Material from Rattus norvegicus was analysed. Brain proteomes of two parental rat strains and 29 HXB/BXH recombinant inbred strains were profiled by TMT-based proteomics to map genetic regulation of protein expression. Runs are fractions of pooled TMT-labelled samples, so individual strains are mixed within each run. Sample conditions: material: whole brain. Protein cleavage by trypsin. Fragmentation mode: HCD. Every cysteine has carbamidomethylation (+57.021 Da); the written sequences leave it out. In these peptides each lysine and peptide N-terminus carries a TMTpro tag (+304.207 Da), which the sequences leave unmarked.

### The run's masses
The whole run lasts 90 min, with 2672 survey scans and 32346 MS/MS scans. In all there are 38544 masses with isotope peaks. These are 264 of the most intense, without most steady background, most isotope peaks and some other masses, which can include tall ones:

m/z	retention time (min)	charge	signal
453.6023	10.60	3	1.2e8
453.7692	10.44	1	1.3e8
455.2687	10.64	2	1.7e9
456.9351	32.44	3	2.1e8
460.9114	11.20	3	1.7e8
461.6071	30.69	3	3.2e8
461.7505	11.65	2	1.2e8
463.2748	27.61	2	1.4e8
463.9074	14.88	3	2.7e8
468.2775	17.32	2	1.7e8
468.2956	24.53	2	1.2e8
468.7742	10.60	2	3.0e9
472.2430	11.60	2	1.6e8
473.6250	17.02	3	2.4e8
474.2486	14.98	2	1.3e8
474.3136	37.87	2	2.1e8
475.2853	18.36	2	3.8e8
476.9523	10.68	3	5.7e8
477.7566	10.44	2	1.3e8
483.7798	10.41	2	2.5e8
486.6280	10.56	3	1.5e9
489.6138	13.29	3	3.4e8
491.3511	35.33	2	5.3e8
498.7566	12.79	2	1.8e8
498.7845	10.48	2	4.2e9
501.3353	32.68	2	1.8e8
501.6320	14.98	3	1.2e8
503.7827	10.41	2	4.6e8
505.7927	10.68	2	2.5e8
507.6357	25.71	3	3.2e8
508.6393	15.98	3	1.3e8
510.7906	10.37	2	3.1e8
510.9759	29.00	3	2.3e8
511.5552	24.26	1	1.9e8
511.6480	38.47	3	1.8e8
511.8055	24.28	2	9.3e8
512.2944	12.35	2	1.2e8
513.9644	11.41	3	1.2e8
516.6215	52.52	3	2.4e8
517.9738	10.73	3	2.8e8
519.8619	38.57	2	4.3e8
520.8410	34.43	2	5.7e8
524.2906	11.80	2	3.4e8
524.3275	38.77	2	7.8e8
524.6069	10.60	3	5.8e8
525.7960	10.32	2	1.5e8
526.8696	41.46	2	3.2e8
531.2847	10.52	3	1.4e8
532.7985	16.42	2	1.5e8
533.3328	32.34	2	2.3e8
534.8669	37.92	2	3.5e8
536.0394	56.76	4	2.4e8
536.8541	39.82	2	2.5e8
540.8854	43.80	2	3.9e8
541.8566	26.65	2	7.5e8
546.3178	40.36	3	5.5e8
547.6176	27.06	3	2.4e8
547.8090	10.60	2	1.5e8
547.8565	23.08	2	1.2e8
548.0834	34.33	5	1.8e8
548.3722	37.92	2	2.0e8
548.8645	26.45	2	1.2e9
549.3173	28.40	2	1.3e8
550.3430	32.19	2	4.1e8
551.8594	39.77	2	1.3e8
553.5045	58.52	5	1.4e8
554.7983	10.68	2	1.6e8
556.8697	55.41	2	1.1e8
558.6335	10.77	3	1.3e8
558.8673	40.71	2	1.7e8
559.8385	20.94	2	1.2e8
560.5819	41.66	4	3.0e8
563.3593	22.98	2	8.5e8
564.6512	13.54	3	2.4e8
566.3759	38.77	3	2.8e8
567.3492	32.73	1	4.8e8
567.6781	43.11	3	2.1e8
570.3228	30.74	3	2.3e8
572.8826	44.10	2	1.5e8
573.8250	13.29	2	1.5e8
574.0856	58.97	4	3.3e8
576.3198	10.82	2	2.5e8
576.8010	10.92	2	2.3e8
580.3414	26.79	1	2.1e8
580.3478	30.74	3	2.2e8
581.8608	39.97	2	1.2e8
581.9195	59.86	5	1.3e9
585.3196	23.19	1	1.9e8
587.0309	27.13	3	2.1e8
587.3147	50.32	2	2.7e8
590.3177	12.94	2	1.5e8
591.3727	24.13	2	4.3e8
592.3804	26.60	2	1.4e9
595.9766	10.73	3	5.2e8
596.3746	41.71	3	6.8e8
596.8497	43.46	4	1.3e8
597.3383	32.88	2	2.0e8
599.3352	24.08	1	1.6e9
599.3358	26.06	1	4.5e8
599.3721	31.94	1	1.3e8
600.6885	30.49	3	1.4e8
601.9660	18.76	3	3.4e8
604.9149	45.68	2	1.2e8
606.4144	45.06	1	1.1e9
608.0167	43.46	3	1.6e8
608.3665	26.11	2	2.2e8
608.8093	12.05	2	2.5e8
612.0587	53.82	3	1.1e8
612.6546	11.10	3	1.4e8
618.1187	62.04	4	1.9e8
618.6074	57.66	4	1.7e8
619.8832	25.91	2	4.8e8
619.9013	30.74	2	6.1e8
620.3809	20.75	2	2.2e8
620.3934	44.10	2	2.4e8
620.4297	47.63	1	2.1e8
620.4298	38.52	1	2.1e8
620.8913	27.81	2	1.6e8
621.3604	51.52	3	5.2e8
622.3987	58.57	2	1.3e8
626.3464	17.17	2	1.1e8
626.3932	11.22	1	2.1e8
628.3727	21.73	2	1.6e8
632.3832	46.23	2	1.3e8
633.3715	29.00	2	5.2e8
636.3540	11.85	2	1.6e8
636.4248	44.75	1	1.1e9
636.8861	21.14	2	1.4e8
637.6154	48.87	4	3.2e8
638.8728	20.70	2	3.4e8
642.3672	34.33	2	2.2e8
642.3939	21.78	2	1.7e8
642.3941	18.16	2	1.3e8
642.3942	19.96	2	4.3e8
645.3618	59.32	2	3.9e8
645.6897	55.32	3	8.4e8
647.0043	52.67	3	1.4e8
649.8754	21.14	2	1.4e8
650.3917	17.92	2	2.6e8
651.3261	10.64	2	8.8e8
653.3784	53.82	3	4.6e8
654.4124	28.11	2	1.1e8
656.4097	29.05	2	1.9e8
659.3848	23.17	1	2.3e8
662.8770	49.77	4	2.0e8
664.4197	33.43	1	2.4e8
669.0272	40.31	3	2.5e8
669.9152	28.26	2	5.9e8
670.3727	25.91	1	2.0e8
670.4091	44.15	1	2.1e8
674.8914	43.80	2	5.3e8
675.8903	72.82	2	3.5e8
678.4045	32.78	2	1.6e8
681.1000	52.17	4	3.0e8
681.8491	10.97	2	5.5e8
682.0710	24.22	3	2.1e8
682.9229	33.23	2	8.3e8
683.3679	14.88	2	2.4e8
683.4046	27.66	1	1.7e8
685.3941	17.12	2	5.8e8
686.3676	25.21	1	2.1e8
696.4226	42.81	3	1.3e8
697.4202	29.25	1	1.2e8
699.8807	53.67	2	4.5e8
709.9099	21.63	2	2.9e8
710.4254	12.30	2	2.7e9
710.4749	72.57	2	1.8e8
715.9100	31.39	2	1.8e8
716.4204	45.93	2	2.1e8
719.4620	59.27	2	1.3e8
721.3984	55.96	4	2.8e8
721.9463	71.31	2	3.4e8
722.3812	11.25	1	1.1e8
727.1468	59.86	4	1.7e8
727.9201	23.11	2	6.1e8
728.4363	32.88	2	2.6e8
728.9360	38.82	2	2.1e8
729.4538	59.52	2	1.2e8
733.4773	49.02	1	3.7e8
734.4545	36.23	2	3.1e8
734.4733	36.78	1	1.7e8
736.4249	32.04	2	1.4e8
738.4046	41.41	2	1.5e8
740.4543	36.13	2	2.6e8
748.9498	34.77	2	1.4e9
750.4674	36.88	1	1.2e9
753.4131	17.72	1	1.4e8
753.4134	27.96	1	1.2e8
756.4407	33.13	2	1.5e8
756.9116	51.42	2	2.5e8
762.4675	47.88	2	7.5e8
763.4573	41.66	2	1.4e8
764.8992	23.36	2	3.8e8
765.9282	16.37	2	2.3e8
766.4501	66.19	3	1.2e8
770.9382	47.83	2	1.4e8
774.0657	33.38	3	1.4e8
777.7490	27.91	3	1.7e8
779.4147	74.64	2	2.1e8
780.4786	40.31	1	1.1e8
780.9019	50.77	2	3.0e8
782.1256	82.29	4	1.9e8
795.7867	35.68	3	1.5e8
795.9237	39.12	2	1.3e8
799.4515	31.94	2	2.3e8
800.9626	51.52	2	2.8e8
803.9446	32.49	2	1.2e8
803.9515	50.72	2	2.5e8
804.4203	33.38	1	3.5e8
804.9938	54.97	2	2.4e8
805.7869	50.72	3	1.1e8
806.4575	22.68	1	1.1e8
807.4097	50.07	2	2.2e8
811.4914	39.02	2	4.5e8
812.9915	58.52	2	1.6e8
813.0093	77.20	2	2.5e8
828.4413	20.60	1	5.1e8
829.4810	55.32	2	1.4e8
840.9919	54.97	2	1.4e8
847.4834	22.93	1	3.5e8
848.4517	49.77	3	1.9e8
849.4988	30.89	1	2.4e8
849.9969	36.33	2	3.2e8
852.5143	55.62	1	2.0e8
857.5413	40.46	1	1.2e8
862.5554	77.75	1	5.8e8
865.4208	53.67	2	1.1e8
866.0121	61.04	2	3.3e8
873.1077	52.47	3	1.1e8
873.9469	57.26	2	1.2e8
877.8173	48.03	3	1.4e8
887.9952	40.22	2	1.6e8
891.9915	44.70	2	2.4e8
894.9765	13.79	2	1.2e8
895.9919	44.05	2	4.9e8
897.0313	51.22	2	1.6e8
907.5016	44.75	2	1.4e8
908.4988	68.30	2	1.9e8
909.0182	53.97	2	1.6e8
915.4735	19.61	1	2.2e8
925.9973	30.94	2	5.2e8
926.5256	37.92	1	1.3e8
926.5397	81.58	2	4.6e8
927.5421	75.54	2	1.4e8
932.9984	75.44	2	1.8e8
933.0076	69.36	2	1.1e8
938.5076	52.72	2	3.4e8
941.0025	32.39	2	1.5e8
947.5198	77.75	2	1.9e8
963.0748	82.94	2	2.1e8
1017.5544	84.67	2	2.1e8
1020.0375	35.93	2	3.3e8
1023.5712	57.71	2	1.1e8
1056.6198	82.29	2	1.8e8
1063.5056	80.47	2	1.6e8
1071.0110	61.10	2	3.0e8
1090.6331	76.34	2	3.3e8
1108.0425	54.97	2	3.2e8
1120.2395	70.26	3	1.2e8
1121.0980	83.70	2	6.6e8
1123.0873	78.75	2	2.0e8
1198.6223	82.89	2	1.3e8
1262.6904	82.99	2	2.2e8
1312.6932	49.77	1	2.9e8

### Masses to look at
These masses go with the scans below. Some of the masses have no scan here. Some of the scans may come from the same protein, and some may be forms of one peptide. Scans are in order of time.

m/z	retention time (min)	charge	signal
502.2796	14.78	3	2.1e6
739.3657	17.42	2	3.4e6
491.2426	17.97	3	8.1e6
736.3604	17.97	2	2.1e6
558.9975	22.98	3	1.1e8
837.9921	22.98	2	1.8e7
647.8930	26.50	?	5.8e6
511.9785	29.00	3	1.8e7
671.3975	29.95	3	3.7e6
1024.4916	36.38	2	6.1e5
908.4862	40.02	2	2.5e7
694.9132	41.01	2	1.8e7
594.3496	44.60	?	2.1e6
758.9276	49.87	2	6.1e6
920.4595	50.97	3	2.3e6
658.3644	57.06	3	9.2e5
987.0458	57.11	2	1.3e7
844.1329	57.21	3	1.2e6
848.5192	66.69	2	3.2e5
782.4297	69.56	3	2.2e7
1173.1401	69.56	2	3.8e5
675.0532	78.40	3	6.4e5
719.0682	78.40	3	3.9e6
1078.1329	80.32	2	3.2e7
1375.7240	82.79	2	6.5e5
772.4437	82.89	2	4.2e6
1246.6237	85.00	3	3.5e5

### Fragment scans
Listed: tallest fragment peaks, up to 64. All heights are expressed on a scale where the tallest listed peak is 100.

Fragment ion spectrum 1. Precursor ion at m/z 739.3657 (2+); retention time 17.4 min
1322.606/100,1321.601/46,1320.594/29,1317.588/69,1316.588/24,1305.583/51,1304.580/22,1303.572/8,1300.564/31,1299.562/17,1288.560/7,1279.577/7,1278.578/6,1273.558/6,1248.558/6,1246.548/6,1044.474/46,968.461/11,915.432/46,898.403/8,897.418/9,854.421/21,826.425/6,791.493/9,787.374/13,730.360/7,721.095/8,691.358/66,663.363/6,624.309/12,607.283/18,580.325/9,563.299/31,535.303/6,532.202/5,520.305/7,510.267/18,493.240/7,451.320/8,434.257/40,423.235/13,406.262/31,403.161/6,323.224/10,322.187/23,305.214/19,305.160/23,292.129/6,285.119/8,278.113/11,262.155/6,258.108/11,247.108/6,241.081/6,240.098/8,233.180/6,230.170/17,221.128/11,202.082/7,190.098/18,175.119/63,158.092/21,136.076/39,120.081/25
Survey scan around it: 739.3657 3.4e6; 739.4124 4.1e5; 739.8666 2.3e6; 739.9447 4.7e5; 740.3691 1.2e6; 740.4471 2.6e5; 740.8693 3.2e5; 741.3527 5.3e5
Fragment matches: 691.358 (b3), 175.119 (y1), 915.432 (y7), 1044.474 (y8), 434.257 (b1), 136.076 (Y immonium), 406.262 (a1), 563.299 (b2), 120.081 (F immonium), 305.160 (y2-NH3), 322.187 (y2), 854.421 (b4), 158.092 (y1-NH3), 305.214 (cleaved tag), 607.283 (y5-NH3), 510.267 (y4), 787.374 (y6), 423.235 (y3), 624.309 (y5), 258.108 (int(EQ)), 968.461 (b5), 278.113 (int(YN)), 897.418 (y7-H2O), 240.098 (int(EQ-H2O)), 898.403 (y7-NH3), 202.082 (int(NS)), 730.360 (prec-H2O++), 493.240 (y4-NH3), 535.303 (a2), 663.363 (a3), 292.129 (int(QY)), 826.425 (a4)
Proposed peptide: EEQYNSTFR, 99%
Protein: Ig gamma-2B chain C region (Igh-1a, P20761)

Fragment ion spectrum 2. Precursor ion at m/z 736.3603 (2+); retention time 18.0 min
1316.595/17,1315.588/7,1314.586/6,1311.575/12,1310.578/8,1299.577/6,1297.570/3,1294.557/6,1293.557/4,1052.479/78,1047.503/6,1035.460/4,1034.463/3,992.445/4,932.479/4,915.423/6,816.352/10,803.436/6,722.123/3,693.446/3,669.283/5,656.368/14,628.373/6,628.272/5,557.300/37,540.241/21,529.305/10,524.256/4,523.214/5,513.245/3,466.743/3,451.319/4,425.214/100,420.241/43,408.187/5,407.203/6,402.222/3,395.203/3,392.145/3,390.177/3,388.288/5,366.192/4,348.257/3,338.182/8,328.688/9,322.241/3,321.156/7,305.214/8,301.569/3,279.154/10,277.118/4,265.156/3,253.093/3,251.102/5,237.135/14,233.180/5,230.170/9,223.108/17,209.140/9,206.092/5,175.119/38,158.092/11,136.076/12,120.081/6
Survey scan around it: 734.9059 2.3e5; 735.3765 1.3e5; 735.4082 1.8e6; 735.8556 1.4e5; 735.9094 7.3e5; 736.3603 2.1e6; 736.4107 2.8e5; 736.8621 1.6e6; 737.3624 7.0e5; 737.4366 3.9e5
Fragment matches: 425.214 (y3), 1052.479 (y8), 420.241 (b1), 175.119 (y1), 557.300 (b2), 540.241 (y4), 223.108 (int(SY-CO)), 656.368 (b3), 237.135 (int(HV)), 136.076 (Y immonium), 158.092 (y1-NH3), 816.352 (y6), 529.305 (a2), 209.140 (int(HV-CO)), 305.214 (cleaved tag), 338.182 (y2), 321.156 (y2-NH3), 915.423 (y7), 628.373 (a3), 120.081 (F immonium), 803.436 (b4), 407.203 (y3-H2O), 1047.503 (b6), 669.283 (y5), 251.102 (int(SY)), 523.214 (y4-NH3), 408.187 (y3-NH3), 932.479 (b5), 1035.460 (y8-NH3), 524.256 (b6++), 277.118 (int(FE)), 1034.463 (y8-H2O), 466.743 (b5++), 392.145 (int(FED)), 513.245 (int(HVFE)), 402.222 (b4++)
Proposed peptide: DHVFEDSYR, 99%
Protein: E3 ubiquitin-protein ligase HUWE1 (Huwe1, P51593)

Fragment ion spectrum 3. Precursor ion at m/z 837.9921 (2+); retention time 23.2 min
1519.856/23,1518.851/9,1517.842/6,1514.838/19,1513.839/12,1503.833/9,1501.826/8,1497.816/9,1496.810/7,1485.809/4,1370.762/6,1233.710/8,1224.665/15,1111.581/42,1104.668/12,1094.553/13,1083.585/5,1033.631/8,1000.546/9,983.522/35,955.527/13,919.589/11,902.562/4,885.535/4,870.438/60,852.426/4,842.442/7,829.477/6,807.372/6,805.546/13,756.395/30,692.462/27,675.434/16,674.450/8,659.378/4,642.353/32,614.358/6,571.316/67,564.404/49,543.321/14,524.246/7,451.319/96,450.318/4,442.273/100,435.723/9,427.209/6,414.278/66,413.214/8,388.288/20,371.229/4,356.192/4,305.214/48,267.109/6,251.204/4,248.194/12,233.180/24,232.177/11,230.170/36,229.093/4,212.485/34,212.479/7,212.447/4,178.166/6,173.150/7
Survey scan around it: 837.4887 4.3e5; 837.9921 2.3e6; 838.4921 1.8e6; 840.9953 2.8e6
Fragment matches: 442.273 (b1), 451.319 (y1), 571.316 (b2), 414.278 (a1), 870.438 (b5), 564.404 (y2), 305.214 (cleaved tag), 1111.581 (b7), 983.522 (b6), 642.353 (b3), 756.395 (b4), 692.462 (y3), 675.434 (y3-NH3), 1224.665 (b8), 543.321 (a2), 1094.553 (b7-NH3), 805.546 (y4), 955.527 (a6), 1104.668 (y7), 919.589 (y5), 435.723 (b5++), 1233.710 (y8), 413.214 (int(ANNL)), 674.450 (y3-H2O), 1033.631 (y6), 842.442 (a5), 829.477 (prec-NH3++), 427.209 (b5-NH3++), 614.358 (a3), 1083.585 (a7), 902.562 (y5-NH3), 356.192 (int(NLQ)), 852.426 (b5-H2O), 229.093 (int(NN))
Proposed peptide: HEANNLQLK, 99%
Protein: Stress-induced-phosphoprotein 1 (Stip1, O35814)

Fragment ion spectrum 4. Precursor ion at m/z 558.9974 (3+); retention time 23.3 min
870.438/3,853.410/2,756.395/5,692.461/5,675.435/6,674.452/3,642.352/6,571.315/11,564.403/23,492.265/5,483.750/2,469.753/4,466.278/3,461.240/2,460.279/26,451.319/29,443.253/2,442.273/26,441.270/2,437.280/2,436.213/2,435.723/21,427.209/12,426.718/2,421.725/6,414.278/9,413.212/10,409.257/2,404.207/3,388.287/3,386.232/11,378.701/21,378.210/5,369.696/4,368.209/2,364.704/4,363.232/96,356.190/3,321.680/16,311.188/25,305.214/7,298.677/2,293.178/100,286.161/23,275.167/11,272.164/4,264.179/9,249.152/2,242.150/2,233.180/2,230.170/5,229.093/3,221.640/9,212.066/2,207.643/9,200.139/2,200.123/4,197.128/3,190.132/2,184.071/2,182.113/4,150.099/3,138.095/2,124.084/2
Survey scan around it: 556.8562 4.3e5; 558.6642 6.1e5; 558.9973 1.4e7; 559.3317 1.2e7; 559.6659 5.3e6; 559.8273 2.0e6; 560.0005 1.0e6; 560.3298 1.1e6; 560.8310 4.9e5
Same neutral mass as scan 3, at another charge and at about the same time. Shared peaks include that scan's b2, b3, b4, b5, b5++, y1, y2 and y3.
Fragment matches: 451.319 (y1), 442.273 (b1), 286.161 (b2++), 564.403 (y2), 435.723 (b5++), 378.701 (b4++), 321.680 (b3++), 427.209 (b5-NH3++), 571.315 (b2), 413.212 (int(ANNL)), 221.640 (b1++), 414.278 (a1), 305.214 (cleaved tag), 675.435 (y3-NH3), 642.352 (b3), 492.265 (b6++), 756.395 (b4), 692.461 (y3), 369.696 (b4-H2O++), 356.190 (int(NLQ)), 870.438 (b5), 674.452 (y3-H2O), 483.750 (b6-NH3++), 426.718 (b5-H2O++), 853.410 (b5-NH3)
Proposed peptide: HEANNLQLK, 99%
Protein: Stress-induced-phosphoprotein 1 (Stip1, O35814)

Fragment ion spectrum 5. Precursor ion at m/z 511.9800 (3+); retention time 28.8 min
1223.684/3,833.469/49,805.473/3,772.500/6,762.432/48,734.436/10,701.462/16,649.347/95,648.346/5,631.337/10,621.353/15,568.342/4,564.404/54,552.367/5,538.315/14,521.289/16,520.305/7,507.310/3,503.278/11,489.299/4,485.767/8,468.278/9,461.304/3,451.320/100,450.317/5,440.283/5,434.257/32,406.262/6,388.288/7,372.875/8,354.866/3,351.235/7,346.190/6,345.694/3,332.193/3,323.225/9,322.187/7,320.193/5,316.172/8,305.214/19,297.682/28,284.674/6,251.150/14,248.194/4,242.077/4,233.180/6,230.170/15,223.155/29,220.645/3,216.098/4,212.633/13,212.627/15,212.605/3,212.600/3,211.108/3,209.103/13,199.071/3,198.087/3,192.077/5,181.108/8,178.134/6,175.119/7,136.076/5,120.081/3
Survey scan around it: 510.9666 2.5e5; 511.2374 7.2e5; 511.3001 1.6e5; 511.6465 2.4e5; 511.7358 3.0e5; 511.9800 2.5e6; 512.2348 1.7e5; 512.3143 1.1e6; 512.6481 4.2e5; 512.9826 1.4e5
Fragment matches: 451.320 (y1), 649.347 (b3), 564.404 (y2), 833.469 (b5), 762.432 (b4), 434.257 (b1), 223.155 (int(HI-CO)), 305.214 (cleaved tag), 701.462 (y3), 521.289 (b2), 621.353 (a3), 251.150 (int(HI)), 209.103 (int(AH)), 503.278 (b2-H2O), 631.337 (b3-H2O), 734.436 (a4), 485.767 (b6++), 181.108 (int(AH-CO)), 322.187 (int(LAH)), 351.235 (y3++), 772.500 (y4), 406.262 (a1), 216.098 (int(SQ)), 198.087 (int(SQ-H2O)), 805.473 (a5)
Proposed peptide: ESQLAHIK, 99%
Protein: E3 ubiquitin-protein ligase HUWE1 (Huwe1, P51593)

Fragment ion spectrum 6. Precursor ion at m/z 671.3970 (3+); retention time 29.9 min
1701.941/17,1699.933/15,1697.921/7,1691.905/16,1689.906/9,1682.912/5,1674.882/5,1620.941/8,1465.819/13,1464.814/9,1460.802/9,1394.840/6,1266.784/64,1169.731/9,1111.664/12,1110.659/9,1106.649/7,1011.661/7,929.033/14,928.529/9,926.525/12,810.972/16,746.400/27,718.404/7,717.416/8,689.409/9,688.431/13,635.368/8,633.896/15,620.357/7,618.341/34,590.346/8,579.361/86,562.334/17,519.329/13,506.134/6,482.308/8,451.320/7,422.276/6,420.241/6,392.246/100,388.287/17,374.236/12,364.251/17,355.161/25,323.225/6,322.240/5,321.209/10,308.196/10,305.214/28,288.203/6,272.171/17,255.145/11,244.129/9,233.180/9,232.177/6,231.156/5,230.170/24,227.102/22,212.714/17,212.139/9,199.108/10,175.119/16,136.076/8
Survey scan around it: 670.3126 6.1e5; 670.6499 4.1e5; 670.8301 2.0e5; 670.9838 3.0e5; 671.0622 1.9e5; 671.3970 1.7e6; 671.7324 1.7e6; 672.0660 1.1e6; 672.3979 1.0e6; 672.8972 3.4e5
Fragment matches: 392.246 (b1), 579.361 (y5), 1266.784 (y9), 618.341 (b3), 305.214 (cleaved tag), 746.400 (b4), 355.161 (int(PEQ)), 227.102 (int(PE)), 272.171 (y2), 562.334 (y5-NH3), 364.251 (a1), 810.972 (y12++), 175.119 (y1), 633.896 (y9++), 688.431 (int(PGTK)), 255.145 (y2-NH3), 199.108 (int(PE-CO)), 308.196 (int(PPL)), 1169.731 (y8), 689.409 (y10-NH3++), 717.416 (b8++), 1620.941 (y12), 590.346 (a3), 482.308 (y4), 1011.661 (y6), 718.404 (a4), 1394.840 (y10)
Proposed peptide: SPEQPGTKPPLPR, 99%
Protein: CRACD like (Cracdl, A0A8I6AQQ3)

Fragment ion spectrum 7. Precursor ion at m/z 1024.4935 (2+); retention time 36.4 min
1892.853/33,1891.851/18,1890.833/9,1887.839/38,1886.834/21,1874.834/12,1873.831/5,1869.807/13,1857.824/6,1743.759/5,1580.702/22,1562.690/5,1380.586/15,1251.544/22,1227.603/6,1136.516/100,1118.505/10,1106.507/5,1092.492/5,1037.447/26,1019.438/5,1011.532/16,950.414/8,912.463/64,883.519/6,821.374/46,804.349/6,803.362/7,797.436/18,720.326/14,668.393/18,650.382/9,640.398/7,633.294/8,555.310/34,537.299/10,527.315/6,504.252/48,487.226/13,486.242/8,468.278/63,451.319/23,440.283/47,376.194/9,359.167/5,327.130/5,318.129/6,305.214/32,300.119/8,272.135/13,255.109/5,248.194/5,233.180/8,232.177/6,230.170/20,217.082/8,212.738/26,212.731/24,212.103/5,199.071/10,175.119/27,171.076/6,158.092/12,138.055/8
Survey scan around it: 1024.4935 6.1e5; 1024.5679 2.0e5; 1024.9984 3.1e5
Fragment matches: 1136.516 (y10), 912.463 (b5), 468.278 (b1), 504.252 (y4), 440.283 (a1), 821.374 (y7), 555.310 (b2), 305.214 (cleaved tag), 175.119 (y1), 1037.447 (y9), 1580.702 (y14), 1251.544 (y11), 668.393 (b3), 797.436 (b4), 1011.532 (b6), 1380.586 (y12), 720.326 (y6), 487.226 (y4-NH3), 272.135 (y2-NH3), 158.092 (y1-NH3), 199.071 (int(SE-H2O)), 537.299 (b2-H2O), 1118.505 (y10-H2O), 650.382 (b3-H2O), 376.194 (y3), 486.242 (y4-H2O), 633.294 (y5), 217.082 (int(SE)), 300.119 (int(SET-H2O)), 950.414 (y8), 640.398 (a3), 803.362 (y7-H2O), 318.129 (int(SET)), 804.349 (y7-NH3), 527.315 (a2), 1227.603 (b8), 1019.438 (y9-H2O), 359.167 (y3-NH3), 1562.690 (y14-H2O)
Proposed peptide: YSLEDVSETSEQSNR, 99%
Protein: U5 small nuclear ribonucleoprotein TSSC4 (Tssc4, Q5XIB1)

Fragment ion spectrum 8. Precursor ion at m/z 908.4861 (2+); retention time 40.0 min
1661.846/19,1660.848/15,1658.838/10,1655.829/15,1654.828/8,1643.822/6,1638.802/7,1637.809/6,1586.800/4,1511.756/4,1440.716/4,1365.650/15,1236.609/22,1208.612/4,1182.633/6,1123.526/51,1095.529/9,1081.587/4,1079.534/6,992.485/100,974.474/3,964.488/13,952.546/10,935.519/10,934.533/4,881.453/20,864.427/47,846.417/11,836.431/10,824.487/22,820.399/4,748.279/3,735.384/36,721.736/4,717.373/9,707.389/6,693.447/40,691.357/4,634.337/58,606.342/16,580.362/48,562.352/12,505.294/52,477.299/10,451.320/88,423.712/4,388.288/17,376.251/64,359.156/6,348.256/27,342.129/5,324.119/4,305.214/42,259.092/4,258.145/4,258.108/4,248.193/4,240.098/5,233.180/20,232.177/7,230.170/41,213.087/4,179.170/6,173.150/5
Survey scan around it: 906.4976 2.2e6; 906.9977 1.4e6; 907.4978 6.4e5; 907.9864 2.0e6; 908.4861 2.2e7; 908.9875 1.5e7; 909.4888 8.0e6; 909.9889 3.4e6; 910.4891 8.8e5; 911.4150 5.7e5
Fragment matches: 992.485 (b6), 451.320 (y1), 376.251 (b1), 634.337 (b3), 505.294 (b2), 1123.526 (b7), 580.362 (y2), 864.427 (b5), 305.214 (cleaved tag), 693.447 (y3), 735.384 (b4), 348.256 (a1), 1236.609 (b8), 824.487 (y4), 606.342 (a3), 1365.650 (b9), 964.488 (a6), 562.352 (y2-H2O), 846.417 (b5-H2O), 477.299 (a2), 935.519 (y5-NH3), 836.431 (a5), 952.546 (y5), 717.373 (b4-H2O), 1095.529 (a7), 359.156 (int(TEQ)), 1182.633 (y7), 707.389 (a4), 240.098 (int(EQ-H2O)), 259.092 (int(EE)), 1081.587 (y6), 934.533 (y5-H2O), 258.108 (int(EQ)), 1208.612 (a8), 1440.716 (y9), 974.474 (b6-H2O)
Proposed peptide: AEETEQMIEK, 99%
Protein: Vesicle amine transport 1-like (Vat1l, M0R3N4)

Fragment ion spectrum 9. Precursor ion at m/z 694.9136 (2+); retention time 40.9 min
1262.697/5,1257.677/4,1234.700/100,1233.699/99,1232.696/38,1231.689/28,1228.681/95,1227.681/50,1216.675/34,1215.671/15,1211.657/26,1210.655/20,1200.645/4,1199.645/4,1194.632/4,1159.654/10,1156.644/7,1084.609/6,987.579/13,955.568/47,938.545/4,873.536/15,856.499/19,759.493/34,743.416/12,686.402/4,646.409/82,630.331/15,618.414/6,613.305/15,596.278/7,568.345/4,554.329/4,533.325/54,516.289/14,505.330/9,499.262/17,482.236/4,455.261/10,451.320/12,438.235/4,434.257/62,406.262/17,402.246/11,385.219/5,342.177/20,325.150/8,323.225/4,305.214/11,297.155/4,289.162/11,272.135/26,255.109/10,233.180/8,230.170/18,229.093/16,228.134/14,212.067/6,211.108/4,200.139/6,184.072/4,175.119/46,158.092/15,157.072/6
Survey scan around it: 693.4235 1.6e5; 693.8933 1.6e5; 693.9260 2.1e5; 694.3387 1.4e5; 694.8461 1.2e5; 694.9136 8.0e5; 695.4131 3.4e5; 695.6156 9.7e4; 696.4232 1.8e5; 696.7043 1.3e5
Fragment matches: 646.409 (b3), 434.257 (b1), 533.325 (b2), 955.568 (y8), 175.119 (y1), 759.493 (b4), 272.135 (y2-NH3), 342.177 (int(INN)), 856.499 (y7), 499.262 (y4-NH3), 406.262 (a1), 229.093 (int(NN)), 158.092 (y1-NH3), 613.305 (y5-NH3), 630.331 (y5), 873.536 (b5), 228.134 (int(IN)), 516.289 (y4), 987.579 (b6), 743.416 (y6), 402.246 (y3), 305.214 (cleaved tag), 289.162 (y2), 455.261 (int(LINN)), 505.330 (a2), 200.139 (int(IN-CO)), 618.414 (a3), 385.219 (y3-NH3), 938.545 (y8-NH3), 686.402 (prec-NH3++)
Proposed peptide: EVLINNINR, 99%
Protein: Eukaryotic translation initiation factor 2 subunit 1 (Eif2s1, P68101)

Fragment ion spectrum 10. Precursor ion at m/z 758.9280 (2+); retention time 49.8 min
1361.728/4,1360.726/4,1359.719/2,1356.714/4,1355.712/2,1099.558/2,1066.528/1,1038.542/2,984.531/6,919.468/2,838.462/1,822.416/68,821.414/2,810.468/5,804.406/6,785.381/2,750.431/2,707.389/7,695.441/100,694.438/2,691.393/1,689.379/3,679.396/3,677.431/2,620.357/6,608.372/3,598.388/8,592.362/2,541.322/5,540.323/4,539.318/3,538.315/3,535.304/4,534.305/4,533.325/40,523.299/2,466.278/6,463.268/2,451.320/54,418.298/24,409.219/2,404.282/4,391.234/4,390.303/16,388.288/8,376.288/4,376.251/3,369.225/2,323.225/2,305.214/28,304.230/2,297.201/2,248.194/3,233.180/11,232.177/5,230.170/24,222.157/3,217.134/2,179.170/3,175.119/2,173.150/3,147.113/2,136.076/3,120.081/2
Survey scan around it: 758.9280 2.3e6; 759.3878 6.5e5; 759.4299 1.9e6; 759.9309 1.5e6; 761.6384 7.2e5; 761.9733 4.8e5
Fragment matches: 695.441 (y3), 822.416 (b5), 451.320 (y1), 533.325 (b2), 305.214 (cleaved tag), 418.298 (b1), 390.303 (a1), 598.388 (y2), 707.389 (b4), 620.357 (b3), 984.531 (y6), 804.406 (b5-H2O), 810.468 (y4), 689.379 (b4-H2O), 679.396 (a4), 677.431 (y3-H2O), 120.081 (F immonium), 1099.558 (y7), 1038.542 (a7), 919.468 (b6), 592.362 (a3), 1066.528 (b7)
Proposed peptide: LDSSDPFK, 99%
Protein: Epidermal growth factor receptor pathway substrate 15 (Eps15, A0A8I5YC99)

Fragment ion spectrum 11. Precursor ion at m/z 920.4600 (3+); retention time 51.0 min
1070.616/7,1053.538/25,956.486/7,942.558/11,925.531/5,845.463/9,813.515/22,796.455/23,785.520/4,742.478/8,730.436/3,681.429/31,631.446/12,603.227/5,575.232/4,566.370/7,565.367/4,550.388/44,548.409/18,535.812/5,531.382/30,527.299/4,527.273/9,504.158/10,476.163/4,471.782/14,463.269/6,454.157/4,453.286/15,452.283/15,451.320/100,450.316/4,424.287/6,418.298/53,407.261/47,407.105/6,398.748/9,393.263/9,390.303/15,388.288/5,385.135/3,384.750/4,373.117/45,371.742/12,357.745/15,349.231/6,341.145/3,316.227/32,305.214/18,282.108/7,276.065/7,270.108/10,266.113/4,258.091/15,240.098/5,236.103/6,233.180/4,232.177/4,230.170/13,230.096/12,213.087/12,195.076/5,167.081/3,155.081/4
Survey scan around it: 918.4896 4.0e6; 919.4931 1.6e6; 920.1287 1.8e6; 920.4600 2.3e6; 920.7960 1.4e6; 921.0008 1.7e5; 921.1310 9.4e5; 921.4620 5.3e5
Fragment matches: 451.320 (y1), 418.298 (b1), 373.117 (int(DPC)), 550.388 (y2), 681.429 (y3), 531.382 (b2), 1053.538 (y6), 796.455 (y4), 813.515 (b5-CH4SO), 305.214 (cleaved tag), 390.303 (a1), 942.558 (b6-CH4SO), 504.158 (int(PCDM)), 270.108 (int(DGP)), 527.273 (y6++), 742.478 (b4-CH4SO), 956.486 (y5), 1070.616 (b7-CH4SO), 407.105 (int(CDM)), 603.227 (int(PCDMV)), 385.135 (int(DGPD))
Proposed peptide: LLM[Oxidation]QAEQTSDGPDPCDMVK, 90%
Protein: Voltage-dependent calcium channel subunit alpha-2/delta-1 (Cacna2d1, P54290)

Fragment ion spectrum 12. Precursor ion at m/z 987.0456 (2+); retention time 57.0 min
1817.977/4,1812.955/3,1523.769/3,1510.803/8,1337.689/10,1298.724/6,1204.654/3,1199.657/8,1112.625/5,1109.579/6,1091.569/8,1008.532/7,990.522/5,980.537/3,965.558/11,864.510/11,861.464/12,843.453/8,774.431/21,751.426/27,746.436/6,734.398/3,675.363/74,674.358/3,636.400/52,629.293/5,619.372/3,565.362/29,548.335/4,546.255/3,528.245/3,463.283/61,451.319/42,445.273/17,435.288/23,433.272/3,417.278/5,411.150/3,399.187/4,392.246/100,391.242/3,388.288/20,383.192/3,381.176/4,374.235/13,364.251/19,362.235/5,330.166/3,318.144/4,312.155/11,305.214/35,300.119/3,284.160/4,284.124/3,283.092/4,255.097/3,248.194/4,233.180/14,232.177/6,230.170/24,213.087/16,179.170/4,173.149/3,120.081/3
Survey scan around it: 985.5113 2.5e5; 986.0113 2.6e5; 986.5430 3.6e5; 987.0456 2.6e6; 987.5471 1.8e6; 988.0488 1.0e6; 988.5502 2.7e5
Fragment matches: 392.246 (b1), 675.363 (b4), 463.283 (b2), 636.400 (y3), 451.319 (y1), 305.214 (cleaved tag), 565.362 (y2), 751.426 (y4), 435.288 (a2), 774.431 (b5), 364.251 (a1), 445.273 (b2-H2O), 213.087 (int(PD)), 861.464 (b6), 965.558 (y6), 864.510 (y5), 312.155 (int(PDV)), 1337.689 (b10), 843.453 (b6-H2O), 1091.569 (b8-H2O), 1199.657 (y8), 1510.803 (y11), 1008.532 (b7), 1109.579 (b8), 746.436 (a5), 1298.724 (y9), 990.522 (b7-H2O), 1112.625 (y7), 548.335 (y2-NH3), 399.187 (int(PDVS)), 546.255 (int(PDVSF)), 120.081 (F immonium), 284.124 (int(APD)), 1204.654 (b9-H2O), 980.537 (a7), 383.192 (int(APDV)), 619.372 (y3-NH3), 734.398 (y4-NH3), 330.166 (int(TID))
Proposed peptide: SAPDVSFTIDANK, 99%
Protein: Dystrobrevin, alpha (Dtna, A0A8I6AQU5)

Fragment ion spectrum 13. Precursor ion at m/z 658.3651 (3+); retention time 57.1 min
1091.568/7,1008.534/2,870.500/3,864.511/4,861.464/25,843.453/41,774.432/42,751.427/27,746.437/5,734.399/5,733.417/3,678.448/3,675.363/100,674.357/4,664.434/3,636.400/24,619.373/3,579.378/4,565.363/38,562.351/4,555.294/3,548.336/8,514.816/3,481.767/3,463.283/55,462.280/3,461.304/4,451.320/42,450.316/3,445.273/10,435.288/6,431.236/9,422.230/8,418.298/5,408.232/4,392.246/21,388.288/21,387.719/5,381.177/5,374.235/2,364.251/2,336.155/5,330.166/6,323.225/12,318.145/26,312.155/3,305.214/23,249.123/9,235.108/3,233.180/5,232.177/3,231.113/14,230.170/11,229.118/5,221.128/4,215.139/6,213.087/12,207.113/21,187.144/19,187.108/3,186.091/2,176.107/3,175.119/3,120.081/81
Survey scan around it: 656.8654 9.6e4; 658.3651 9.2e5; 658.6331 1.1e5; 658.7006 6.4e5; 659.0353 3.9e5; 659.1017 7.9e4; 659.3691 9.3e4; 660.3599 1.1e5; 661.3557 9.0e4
Same neutral mass as scan 12, at another charge and at about the same time. Shared peaks include that scan's b5, b6, b7, y1, y2, y3, y4 and y5.
Fragment matches: 675.363 (b4), 120.081 (F immonium), 463.283 (b2), 774.432 (b5), 451.320 (y1), 843.453 (b6-H2O), 565.363 (y2), 751.427 (y4), 318.145 (int(SFT-H2O)), 861.464 (b6), 636.400 (y3), 305.214 (cleaved tag), 392.246 (b1), 207.113 (int(SF-CO)), 187.144 (int(TI-CO)), 231.113 (int(FT-H2O)), 213.087 (int(PD)), 445.273 (b2-H2O), 249.123 (int(FT)), 548.336 (y2-NH3), 1091.568 (b8-H2O), 330.166 (int(TID)), 215.139 (int(TI)), 435.288 (a2), 229.118 (int(ID)), 336.155 (int(SFT)), 746.437 (a5), 734.399 (y4-NH3), 864.511 (y5), 221.128 (int(FT-CO)), 312.155 (int(PDV)), 619.373 (y3-NH3), 235.108 (int(SF)), 187.108 (int(VS)), 733.417 (y4-H2O), 364.251 (a1), 1008.534 (b7)
Proposed peptide: SAPDVSFTIDANK, 99%
Protein: Dystrobrevin, alpha (Dtna, A0A8I6AQU5)

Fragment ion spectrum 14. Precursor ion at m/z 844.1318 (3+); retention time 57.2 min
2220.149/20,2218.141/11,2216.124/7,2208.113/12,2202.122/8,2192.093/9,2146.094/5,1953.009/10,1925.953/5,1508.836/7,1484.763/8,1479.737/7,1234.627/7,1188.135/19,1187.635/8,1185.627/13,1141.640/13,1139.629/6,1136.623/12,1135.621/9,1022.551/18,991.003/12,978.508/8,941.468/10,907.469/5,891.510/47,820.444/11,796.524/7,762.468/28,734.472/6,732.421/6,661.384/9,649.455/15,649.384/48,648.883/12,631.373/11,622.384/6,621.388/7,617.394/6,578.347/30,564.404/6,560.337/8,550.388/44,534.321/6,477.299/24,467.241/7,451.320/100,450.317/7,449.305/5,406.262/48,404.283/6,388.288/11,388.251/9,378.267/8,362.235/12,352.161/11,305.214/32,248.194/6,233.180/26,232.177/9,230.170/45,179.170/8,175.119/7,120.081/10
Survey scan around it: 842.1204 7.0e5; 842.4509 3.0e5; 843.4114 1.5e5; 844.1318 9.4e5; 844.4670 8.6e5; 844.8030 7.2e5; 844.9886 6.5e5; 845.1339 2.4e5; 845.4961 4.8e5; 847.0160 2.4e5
Fragment matches: 451.320 (y1), 649.384 (b4), 406.262 (b1), 891.510 (b6), 550.388 (y2), 305.214 (cleaved tag), 578.347 (b3), 762.468 (b5), 477.299 (b2), 1022.551 (b7), 649.455 (y3), 648.883 (y8++), 991.003 (b15++), 820.444 (y11++), 631.373 (b4-H2O), 120.081 (F immonium), 941.468 (b14++), 378.267 (a1), 560.337 (b3-H2O), 1234.627 (b9), 621.388 (a4), 1508.836 (y10), 796.524 (y4), 734.472 (a5), 449.305 (a2)
Proposed peptide: TATALEMPDRENTFVVK, 99%
Protein: SH2B adapter protein 1 (Sh2b1, Q62985)

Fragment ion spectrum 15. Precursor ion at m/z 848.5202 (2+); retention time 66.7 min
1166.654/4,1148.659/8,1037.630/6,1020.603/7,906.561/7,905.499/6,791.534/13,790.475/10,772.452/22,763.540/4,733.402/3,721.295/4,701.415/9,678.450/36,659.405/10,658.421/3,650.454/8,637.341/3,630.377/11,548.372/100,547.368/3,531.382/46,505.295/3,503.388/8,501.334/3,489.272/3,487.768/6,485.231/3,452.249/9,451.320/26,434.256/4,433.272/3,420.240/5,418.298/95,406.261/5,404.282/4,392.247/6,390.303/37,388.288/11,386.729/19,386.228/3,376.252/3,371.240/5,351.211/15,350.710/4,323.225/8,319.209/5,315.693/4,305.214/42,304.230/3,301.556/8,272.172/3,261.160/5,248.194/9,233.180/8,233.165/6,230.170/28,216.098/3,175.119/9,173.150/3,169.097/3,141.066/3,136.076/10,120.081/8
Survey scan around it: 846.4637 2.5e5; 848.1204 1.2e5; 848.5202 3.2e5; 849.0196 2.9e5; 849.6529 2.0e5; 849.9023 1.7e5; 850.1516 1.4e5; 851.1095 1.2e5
Fragment matches: 548.372 (y2), 418.298 (b1), 531.382 (b2), 305.214 (cleaved tag), 390.303 (a1), 678.450 (b3), 451.320 (y1), 791.534 (b4), 790.475 (y4), 659.405 (y3-NH3), 650.454 (a3), 120.081 (F immonium), 503.388 (a2), 1148.659 (b7), 906.561 (b5), 1020.603 (b6), 233.165 (int(IF-CO)), 905.499 (y5), 261.160 (int(IF)), 763.540 (a4), 658.421 (y3-H2O), 489.272 (int(IFID))
Proposed peptide: LIFIDNQPK, 99%
Protein: Contactin-associated protein like 5-1 (Cntnap5a, Q0V8T6) (or a close relative)

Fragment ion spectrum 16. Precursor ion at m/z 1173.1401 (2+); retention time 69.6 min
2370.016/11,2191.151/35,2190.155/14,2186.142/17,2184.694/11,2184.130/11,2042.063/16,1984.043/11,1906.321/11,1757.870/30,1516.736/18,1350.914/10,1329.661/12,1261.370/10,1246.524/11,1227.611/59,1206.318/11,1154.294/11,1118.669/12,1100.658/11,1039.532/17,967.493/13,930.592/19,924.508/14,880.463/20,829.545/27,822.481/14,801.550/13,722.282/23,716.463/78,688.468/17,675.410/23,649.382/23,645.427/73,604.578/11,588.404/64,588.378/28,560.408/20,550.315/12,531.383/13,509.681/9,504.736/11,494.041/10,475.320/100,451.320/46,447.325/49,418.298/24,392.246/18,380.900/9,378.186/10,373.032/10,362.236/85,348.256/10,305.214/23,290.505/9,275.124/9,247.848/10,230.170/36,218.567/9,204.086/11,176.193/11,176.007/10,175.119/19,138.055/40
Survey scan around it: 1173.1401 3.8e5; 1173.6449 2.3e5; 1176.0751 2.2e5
Fragment matches: 475.320 (b2), 362.236 (b1), 716.463 (b5), 645.427 (b4), 588.404 (b3), 1227.611 (y10), 447.325 (a2), 1757.870 (y16), 829.545 (b6), 305.214 (cleaved tag), 560.408 (a3), 880.463 (y7), 175.119 (y1), 930.592 (b7), 1516.736 (y13), 688.468 (a5), 801.550 (a6), 967.493 (y8), 1118.669 (b9), 1100.658 (b9-H2O), 1984.043 (y18)
Proposed peptide: GLLGALTSTPYSPTQHLER, 99%
Protein: Fam49b protein (Cyrib, B2GUZ9)

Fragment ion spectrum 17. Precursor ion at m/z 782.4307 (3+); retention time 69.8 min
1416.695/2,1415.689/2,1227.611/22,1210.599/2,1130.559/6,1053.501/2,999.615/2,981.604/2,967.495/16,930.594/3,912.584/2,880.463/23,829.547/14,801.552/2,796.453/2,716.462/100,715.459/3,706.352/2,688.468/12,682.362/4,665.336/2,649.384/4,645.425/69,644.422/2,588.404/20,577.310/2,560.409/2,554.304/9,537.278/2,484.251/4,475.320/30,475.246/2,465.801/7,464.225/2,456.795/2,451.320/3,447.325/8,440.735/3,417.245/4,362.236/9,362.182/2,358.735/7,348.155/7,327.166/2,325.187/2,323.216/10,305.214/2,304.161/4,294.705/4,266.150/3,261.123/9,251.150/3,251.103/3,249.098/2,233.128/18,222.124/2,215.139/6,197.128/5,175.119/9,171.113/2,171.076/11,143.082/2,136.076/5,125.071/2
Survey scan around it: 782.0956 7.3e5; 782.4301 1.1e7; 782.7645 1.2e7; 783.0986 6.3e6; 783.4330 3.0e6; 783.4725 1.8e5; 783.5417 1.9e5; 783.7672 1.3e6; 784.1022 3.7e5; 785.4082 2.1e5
The same neutral mass as scan 16, in a different charge state and at about the same time. Shared peaks include that scan's b4, b5, b6, b7, y1, y7, y8 and y10.
Fragment matches: 716.462 (b5), 645.425 (b4), 475.320 (b2), 880.463 (y7), 1227.611 (y10), 588.404 (b3), 233.128 (int(PY-CO)), 967.495 (y8), 829.547 (b6), 688.468 (a5), 362.236 (b1), 261.123 (int(PY)), 554.304 (y4), 175.119 (y1), 447.325 (a2), 348.155 (int(PYS)), 1130.559 (y9), 215.139 (int(LT)), 136.076 (Y immonium), 197.128 (int(LT-H2O)), 417.245 (y3), 682.362 (y5), 484.251 (y8++), 304.161 (y2), 930.594 (b7), 251.150 (int(HL)), 440.735 (y7++), 251.103 (int(YS)), 999.615 (b8-H2O), 560.409 (a3), 1416.695 (y12 M+1), 912.584 (b7-H2O), 706.352 (int(PTQHLE)), 801.552 (a6), 577.310 (int(PTQHL)), 171.113 (int(LG)), 537.278 (y4-NH3), 475.246 (y8-H2O++), 305.214 (cleaved tag), 464.225 (int(PTQH)), 665.336 (y5-NH3), 1415.689 (y12), 327.166 (int(PTQ))
Proposed peptide: GLLGALTSTPYSPTQHLER, 99%
Protein: Fam49b protein (Cyrib, B2GUZ9)

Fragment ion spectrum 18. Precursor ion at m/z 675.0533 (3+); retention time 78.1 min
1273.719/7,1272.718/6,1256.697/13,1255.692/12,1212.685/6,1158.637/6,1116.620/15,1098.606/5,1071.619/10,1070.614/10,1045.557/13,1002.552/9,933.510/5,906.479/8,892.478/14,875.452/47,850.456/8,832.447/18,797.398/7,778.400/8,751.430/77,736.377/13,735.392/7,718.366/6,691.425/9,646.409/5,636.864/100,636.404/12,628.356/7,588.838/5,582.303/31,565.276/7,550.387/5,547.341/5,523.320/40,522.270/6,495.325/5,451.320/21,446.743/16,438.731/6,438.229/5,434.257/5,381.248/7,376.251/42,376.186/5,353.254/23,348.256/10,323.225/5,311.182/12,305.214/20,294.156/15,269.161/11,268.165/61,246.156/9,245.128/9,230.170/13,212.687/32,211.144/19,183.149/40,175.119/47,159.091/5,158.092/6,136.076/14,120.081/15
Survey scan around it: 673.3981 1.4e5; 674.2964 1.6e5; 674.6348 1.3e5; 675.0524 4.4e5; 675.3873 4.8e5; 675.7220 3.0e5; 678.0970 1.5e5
Fragment matches: 636.864 (y11++), 751.430 (b4), 268.165 (int(PLG)), 875.452 (y7-NH3), 175.119 (y1), 376.251 (b1), 183.149 (int(PL-CO)), 523.320 (b2), 582.303 (y4), 305.214 (cleaved tag), 211.144 (int(PL)), 446.743 (y7++), 120.081 (F immonium), 892.478 (y7), 136.076 (Y immonium), 1256.697 (y11-NH3 M+1), 1045.557 (y9-NH3), 1255.692 (y11-NH3), 636.404 (b3), 311.182 (int(PGR)), 348.256 (a1), 245.128 (int(PF)), 778.400 (y6-NH3), 565.276 (y4-NH3), 381.248 (int(PLGL)), 1273.719 (y11 M+1), 628.356 (y11-NH3++), 158.092 (y1-NH3), 1272.718 (y11), 1158.637 (y10-NH3), 718.366 (int(PGRPFY)), 438.731 (y7-NH3++ M+1), 495.325 (a2), 438.229 (y7-NH3++), 376.186 (int(FID))
Proposed peptide: AFIDPLGLPGRPFYR, 99%
Protein: Glutamate carboxypeptidase 2 (Folh1, P70627)

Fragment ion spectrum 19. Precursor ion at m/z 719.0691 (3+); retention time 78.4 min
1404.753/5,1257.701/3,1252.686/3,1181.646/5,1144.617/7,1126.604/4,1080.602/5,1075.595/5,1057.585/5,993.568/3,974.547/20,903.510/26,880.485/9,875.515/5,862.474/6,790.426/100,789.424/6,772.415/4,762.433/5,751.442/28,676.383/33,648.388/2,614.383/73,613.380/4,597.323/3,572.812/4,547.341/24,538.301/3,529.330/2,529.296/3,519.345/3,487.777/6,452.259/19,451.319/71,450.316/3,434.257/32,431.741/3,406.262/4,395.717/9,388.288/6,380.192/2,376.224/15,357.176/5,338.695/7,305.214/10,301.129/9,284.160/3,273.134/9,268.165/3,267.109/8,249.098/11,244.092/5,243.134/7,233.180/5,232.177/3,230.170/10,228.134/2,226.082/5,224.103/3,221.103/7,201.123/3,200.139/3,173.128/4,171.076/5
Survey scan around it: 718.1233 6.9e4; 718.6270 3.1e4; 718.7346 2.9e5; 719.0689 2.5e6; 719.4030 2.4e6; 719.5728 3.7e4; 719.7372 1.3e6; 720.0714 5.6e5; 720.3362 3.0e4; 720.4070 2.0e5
Fragment matches: 790.426 (b4), 614.383 (y2), 451.319 (y1), 676.383 (b3), 434.257 (b1), 751.442 (y3), 903.510 (b5), 547.341 (b2), 974.547 (b6), 376.224 (y3++), 249.098 (int(EH-H2O)), 305.214 (cleaved tag), 301.129 (int(HY)), 273.134 (int(HY-CO)), 880.485 (y4), 267.109 (int(EH)), 1144.617 (b8-H2O), 243.134 (int(LE)), 862.474 (y4-H2O), 1404.753 (b10), 875.515 (a5), 762.433 (a4), 1057.585 (b7-H2O), 1080.602 (y6), 1075.595 (b7), 226.082 (int(EN-H2O)), 1181.646 (y7), 244.092 (int(EN)), 357.176 (int(LEN)), 173.128 (int(SL-CO)), 406.262 (a1), 772.415 (b4-H2O), 1252.686 (y8), 993.568 (y5), 1257.701 (b9-H2O), 200.139 (int(NL-CO)), 519.345 (a2), 431.741 (y4-H2O++), 201.123 (int(SL)), 529.330 (b2-H2O), 380.192 (int(LEH)), 228.134 (int(NL)), 648.388 (a3)
Proposed peptide: ELENLATSLEHYK, 99%
Protein: KIF-binding protein (Kifbp, Q4G074)

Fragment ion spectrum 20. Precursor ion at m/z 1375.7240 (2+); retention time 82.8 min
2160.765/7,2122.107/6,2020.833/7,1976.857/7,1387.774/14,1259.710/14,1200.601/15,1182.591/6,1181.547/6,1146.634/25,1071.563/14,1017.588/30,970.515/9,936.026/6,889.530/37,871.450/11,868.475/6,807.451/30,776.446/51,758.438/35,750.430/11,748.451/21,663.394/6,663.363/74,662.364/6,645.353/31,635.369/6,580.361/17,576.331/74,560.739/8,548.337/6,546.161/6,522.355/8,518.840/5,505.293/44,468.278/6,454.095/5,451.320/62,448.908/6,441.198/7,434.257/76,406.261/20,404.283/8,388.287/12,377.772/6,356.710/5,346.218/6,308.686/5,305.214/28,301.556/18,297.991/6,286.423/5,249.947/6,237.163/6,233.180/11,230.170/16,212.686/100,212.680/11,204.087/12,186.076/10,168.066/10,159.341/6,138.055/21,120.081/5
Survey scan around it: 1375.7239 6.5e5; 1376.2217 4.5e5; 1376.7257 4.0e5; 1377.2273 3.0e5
Fragment matches: 434.257 (b1), 576.331 (b3), 663.363 (b4), 451.320 (y1), 776.446 (b5), 505.293 (b2), 889.530 (b6), 758.438 (b5-H2O), 645.353 (b4-H2O), 1017.588 (b7), 807.451 (y5-CH4SO), 305.214 (cleaved tag), 1146.634 (b8), 748.451 (a5), 406.261 (a1), 580.361 (y2), 1200.601 (y8-CH4SO), 1387.774 (b10), 1259.710 (b9), 1071.563 (y7-CH4SO), 750.430 (y4-CH4SO), 871.450 (y5), 970.515 (y6-CH4SO), 663.394 (y3-CH4SO), 548.337 (a3), 635.369 (a4)
Proposed peptide: EAASILQELQVETYGSM[Oxidation]EK, 99%
Protein: 26S proteasome non-ATPase regulatory subunit 12 (Psmd12, Q5XIC6)

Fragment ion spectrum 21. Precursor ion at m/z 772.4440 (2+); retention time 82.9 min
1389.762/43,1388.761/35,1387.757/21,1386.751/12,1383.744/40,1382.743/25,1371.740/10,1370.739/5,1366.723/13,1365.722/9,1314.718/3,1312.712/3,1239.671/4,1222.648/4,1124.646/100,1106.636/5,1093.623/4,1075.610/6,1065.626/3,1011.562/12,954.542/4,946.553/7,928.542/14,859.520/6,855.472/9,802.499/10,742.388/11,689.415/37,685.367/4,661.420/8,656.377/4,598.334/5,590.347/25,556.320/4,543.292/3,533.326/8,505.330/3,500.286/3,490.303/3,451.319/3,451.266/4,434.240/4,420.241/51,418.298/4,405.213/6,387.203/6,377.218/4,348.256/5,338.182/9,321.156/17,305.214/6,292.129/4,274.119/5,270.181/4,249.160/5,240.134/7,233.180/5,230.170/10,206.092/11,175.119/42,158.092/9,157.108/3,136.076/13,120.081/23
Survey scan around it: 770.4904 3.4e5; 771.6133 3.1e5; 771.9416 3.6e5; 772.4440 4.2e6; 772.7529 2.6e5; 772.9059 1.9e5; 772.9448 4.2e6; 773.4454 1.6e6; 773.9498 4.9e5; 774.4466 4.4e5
Fragment matches: 1124.646 (y10), 420.241 (b1), 175.119 (y1), 689.415 (b4), 590.347 (b3), 120.081 (F immonium), 321.156 (y2-NH3), 928.542 (b7-H2O), 136.076 (Y immonium), 1011.562 (y9), 742.388 (y6), 802.499 (b5), 855.472 (y7), 158.092 (y1-NH3), 338.182 (y2), 533.326 (b2), 661.420 (a4), 946.553 (b7), 405.213 (int(LGSF)), 859.520 (b6), 1075.610 (b8-H2O), 305.214 (cleaved tag), 274.119 (int(GSF-H2O)), 1106.636 (y10-H2O), 598.334 (y4), 270.181 (int(LGV)), 292.129 (int(GSF)), 685.367 (y5), 451.266 (y3), 1093.623 (b8), 954.542 (y8), 434.240 (y3-NH3), 505.330 (a2), 1065.626 (a8), 157.108 (y1-H2O)
Proposed peptide: DLGVLGSFIYR, 99%
Protein: Vacuolar protein sorting-associated protein 33A (Vps33a, Q63615)

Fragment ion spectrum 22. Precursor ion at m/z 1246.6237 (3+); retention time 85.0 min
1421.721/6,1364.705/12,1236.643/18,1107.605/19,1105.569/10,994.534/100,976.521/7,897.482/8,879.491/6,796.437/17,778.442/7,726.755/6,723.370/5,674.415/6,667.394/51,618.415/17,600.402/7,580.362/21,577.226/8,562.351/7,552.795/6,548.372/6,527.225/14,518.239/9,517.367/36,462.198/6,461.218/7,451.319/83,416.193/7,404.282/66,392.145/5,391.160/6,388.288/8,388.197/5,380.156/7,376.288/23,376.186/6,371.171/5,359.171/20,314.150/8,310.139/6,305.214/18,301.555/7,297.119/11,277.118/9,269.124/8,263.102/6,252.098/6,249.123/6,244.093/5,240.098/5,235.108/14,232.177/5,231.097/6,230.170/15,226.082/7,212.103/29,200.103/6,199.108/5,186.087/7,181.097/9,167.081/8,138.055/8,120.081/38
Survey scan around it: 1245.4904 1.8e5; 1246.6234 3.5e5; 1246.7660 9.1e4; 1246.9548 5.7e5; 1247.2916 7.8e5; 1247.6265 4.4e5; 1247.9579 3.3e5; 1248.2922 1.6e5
Fragment matches: 451.319 (y1), 404.282 (b1), 667.394 (y3), 120.081 (F immonium), 517.367 (b2), 212.103 (int(PN)), 376.288 (a1), 580.362 (y2), 359.171 (int(PNF)), 1107.605 (b7), 305.214 (cleaved tag), 1236.643 (b8), 796.437 (y4), 618.415 (b3), 235.108 (int(DF-CO)), 1364.705 (b9), 1105.569 (y7-NH3), 277.118 (int(FE)), 181.097 (int(PT-H2O)), 269.124 (int(GPN)), 897.482 (y5), 562.351 (y2-H2O), 778.442 (b4), 416.193 (int(GPNF)), 186.087 (int(QG)), 226.082 (int(EN-H2O)), 600.402 (b3-H2O), 391.160 (int(FEN)), 552.795 (y7-H2O++), 1421.721 (b10), 879.491 (b5), 263.102 (int(DF)), 462.198 (int(FENA)), 231.097 (int(TE)), 376.186 (int(FLD)), 200.103 (int(AQ)), 249.123 (int(FE-CO)), 244.093 (int(EN)), 392.145 (int(DFE)), 199.108 (int(PT))
Proposed peptide: VLTCTDLEQGPNFFLDFENAQPTESEK, 99%
Protein: Fam49b protein (Cyrib, B2GUZ9)

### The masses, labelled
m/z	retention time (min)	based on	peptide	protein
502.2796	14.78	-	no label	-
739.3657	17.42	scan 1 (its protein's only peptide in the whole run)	EEQYNSTFR	Igh-1a (rests on one peptide)
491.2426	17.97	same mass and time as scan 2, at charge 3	DHVFEDSYR	Huwe1
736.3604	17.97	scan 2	DHVFEDSYR	Huwe1
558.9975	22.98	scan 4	HEANNLQLK	Stip1
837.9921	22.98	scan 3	HEANNLQLK	Stip1
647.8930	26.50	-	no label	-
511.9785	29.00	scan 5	ESQLAHIK	Huwe1
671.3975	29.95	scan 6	SPEQPGTKPPLPR	Cracdl
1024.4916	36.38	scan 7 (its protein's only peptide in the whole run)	YSLEDVSETSEQSNR	Tssc4 (rests on one peptide)
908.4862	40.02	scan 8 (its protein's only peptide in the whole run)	AEETEQMIEK	Vat1l (rests on one peptide)
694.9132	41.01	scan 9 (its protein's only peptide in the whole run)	EVLINNINR	Eif2s1 (rests on one peptide)
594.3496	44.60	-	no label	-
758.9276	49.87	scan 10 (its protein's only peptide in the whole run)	LDSSDPFK	Eps15 (rests on one peptide)
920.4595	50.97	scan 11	LLM[Oxidation]QAEQTSDGPDPCDMVK	Cacna2d1
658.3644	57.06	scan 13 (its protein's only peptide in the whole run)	SAPDVSFTIDANK	Dtna (rests on one peptide)
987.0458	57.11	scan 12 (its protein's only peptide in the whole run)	SAPDVSFTIDANK	Dtna (rests on one peptide)
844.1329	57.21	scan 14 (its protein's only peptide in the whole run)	TATALEMPDRENTFVVK	Sh2b1 (rests on one peptide)
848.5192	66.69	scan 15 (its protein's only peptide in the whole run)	LIFIDNQPK	Cntnap5a (or a close relative) (rests on one peptide)
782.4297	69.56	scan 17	GLLGALTSTPYSPTQHLER	Cyrib
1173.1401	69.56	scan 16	GLLGALTSTPYSPTQHLER	Cyrib
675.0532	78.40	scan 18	AFIDPLGLPGRPFYR	Folh1
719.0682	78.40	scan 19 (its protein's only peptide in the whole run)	ELENLATSLEHYK	Kifbp (rests on one peptide)
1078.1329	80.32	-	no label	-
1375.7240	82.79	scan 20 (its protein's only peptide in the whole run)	EAASILQELQVETYGSM[Oxidation]EK	Psmd12 (rests on one peptide)
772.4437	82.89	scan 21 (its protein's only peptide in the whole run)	DLGVLGSFIYR	Vps33a (rests on one peptide)
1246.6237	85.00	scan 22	VLTCTDLEQGPNFFLDFENAQPTESEK	Cyrib

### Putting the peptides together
- Scans 2 and 5: 2 peptides of E3 ubiquitin-protein ligase HUWE1 (Huwe1, P51593). These scans cover residues 3985-3992 and 4104-4112 of its 4454 residues.
- Scans 16, 17 and 22: 2 peptides of Fam49b protein (Cyrib, B2GUZ9). These scans cover residues 7-33 and 106-124 of its 324 residues.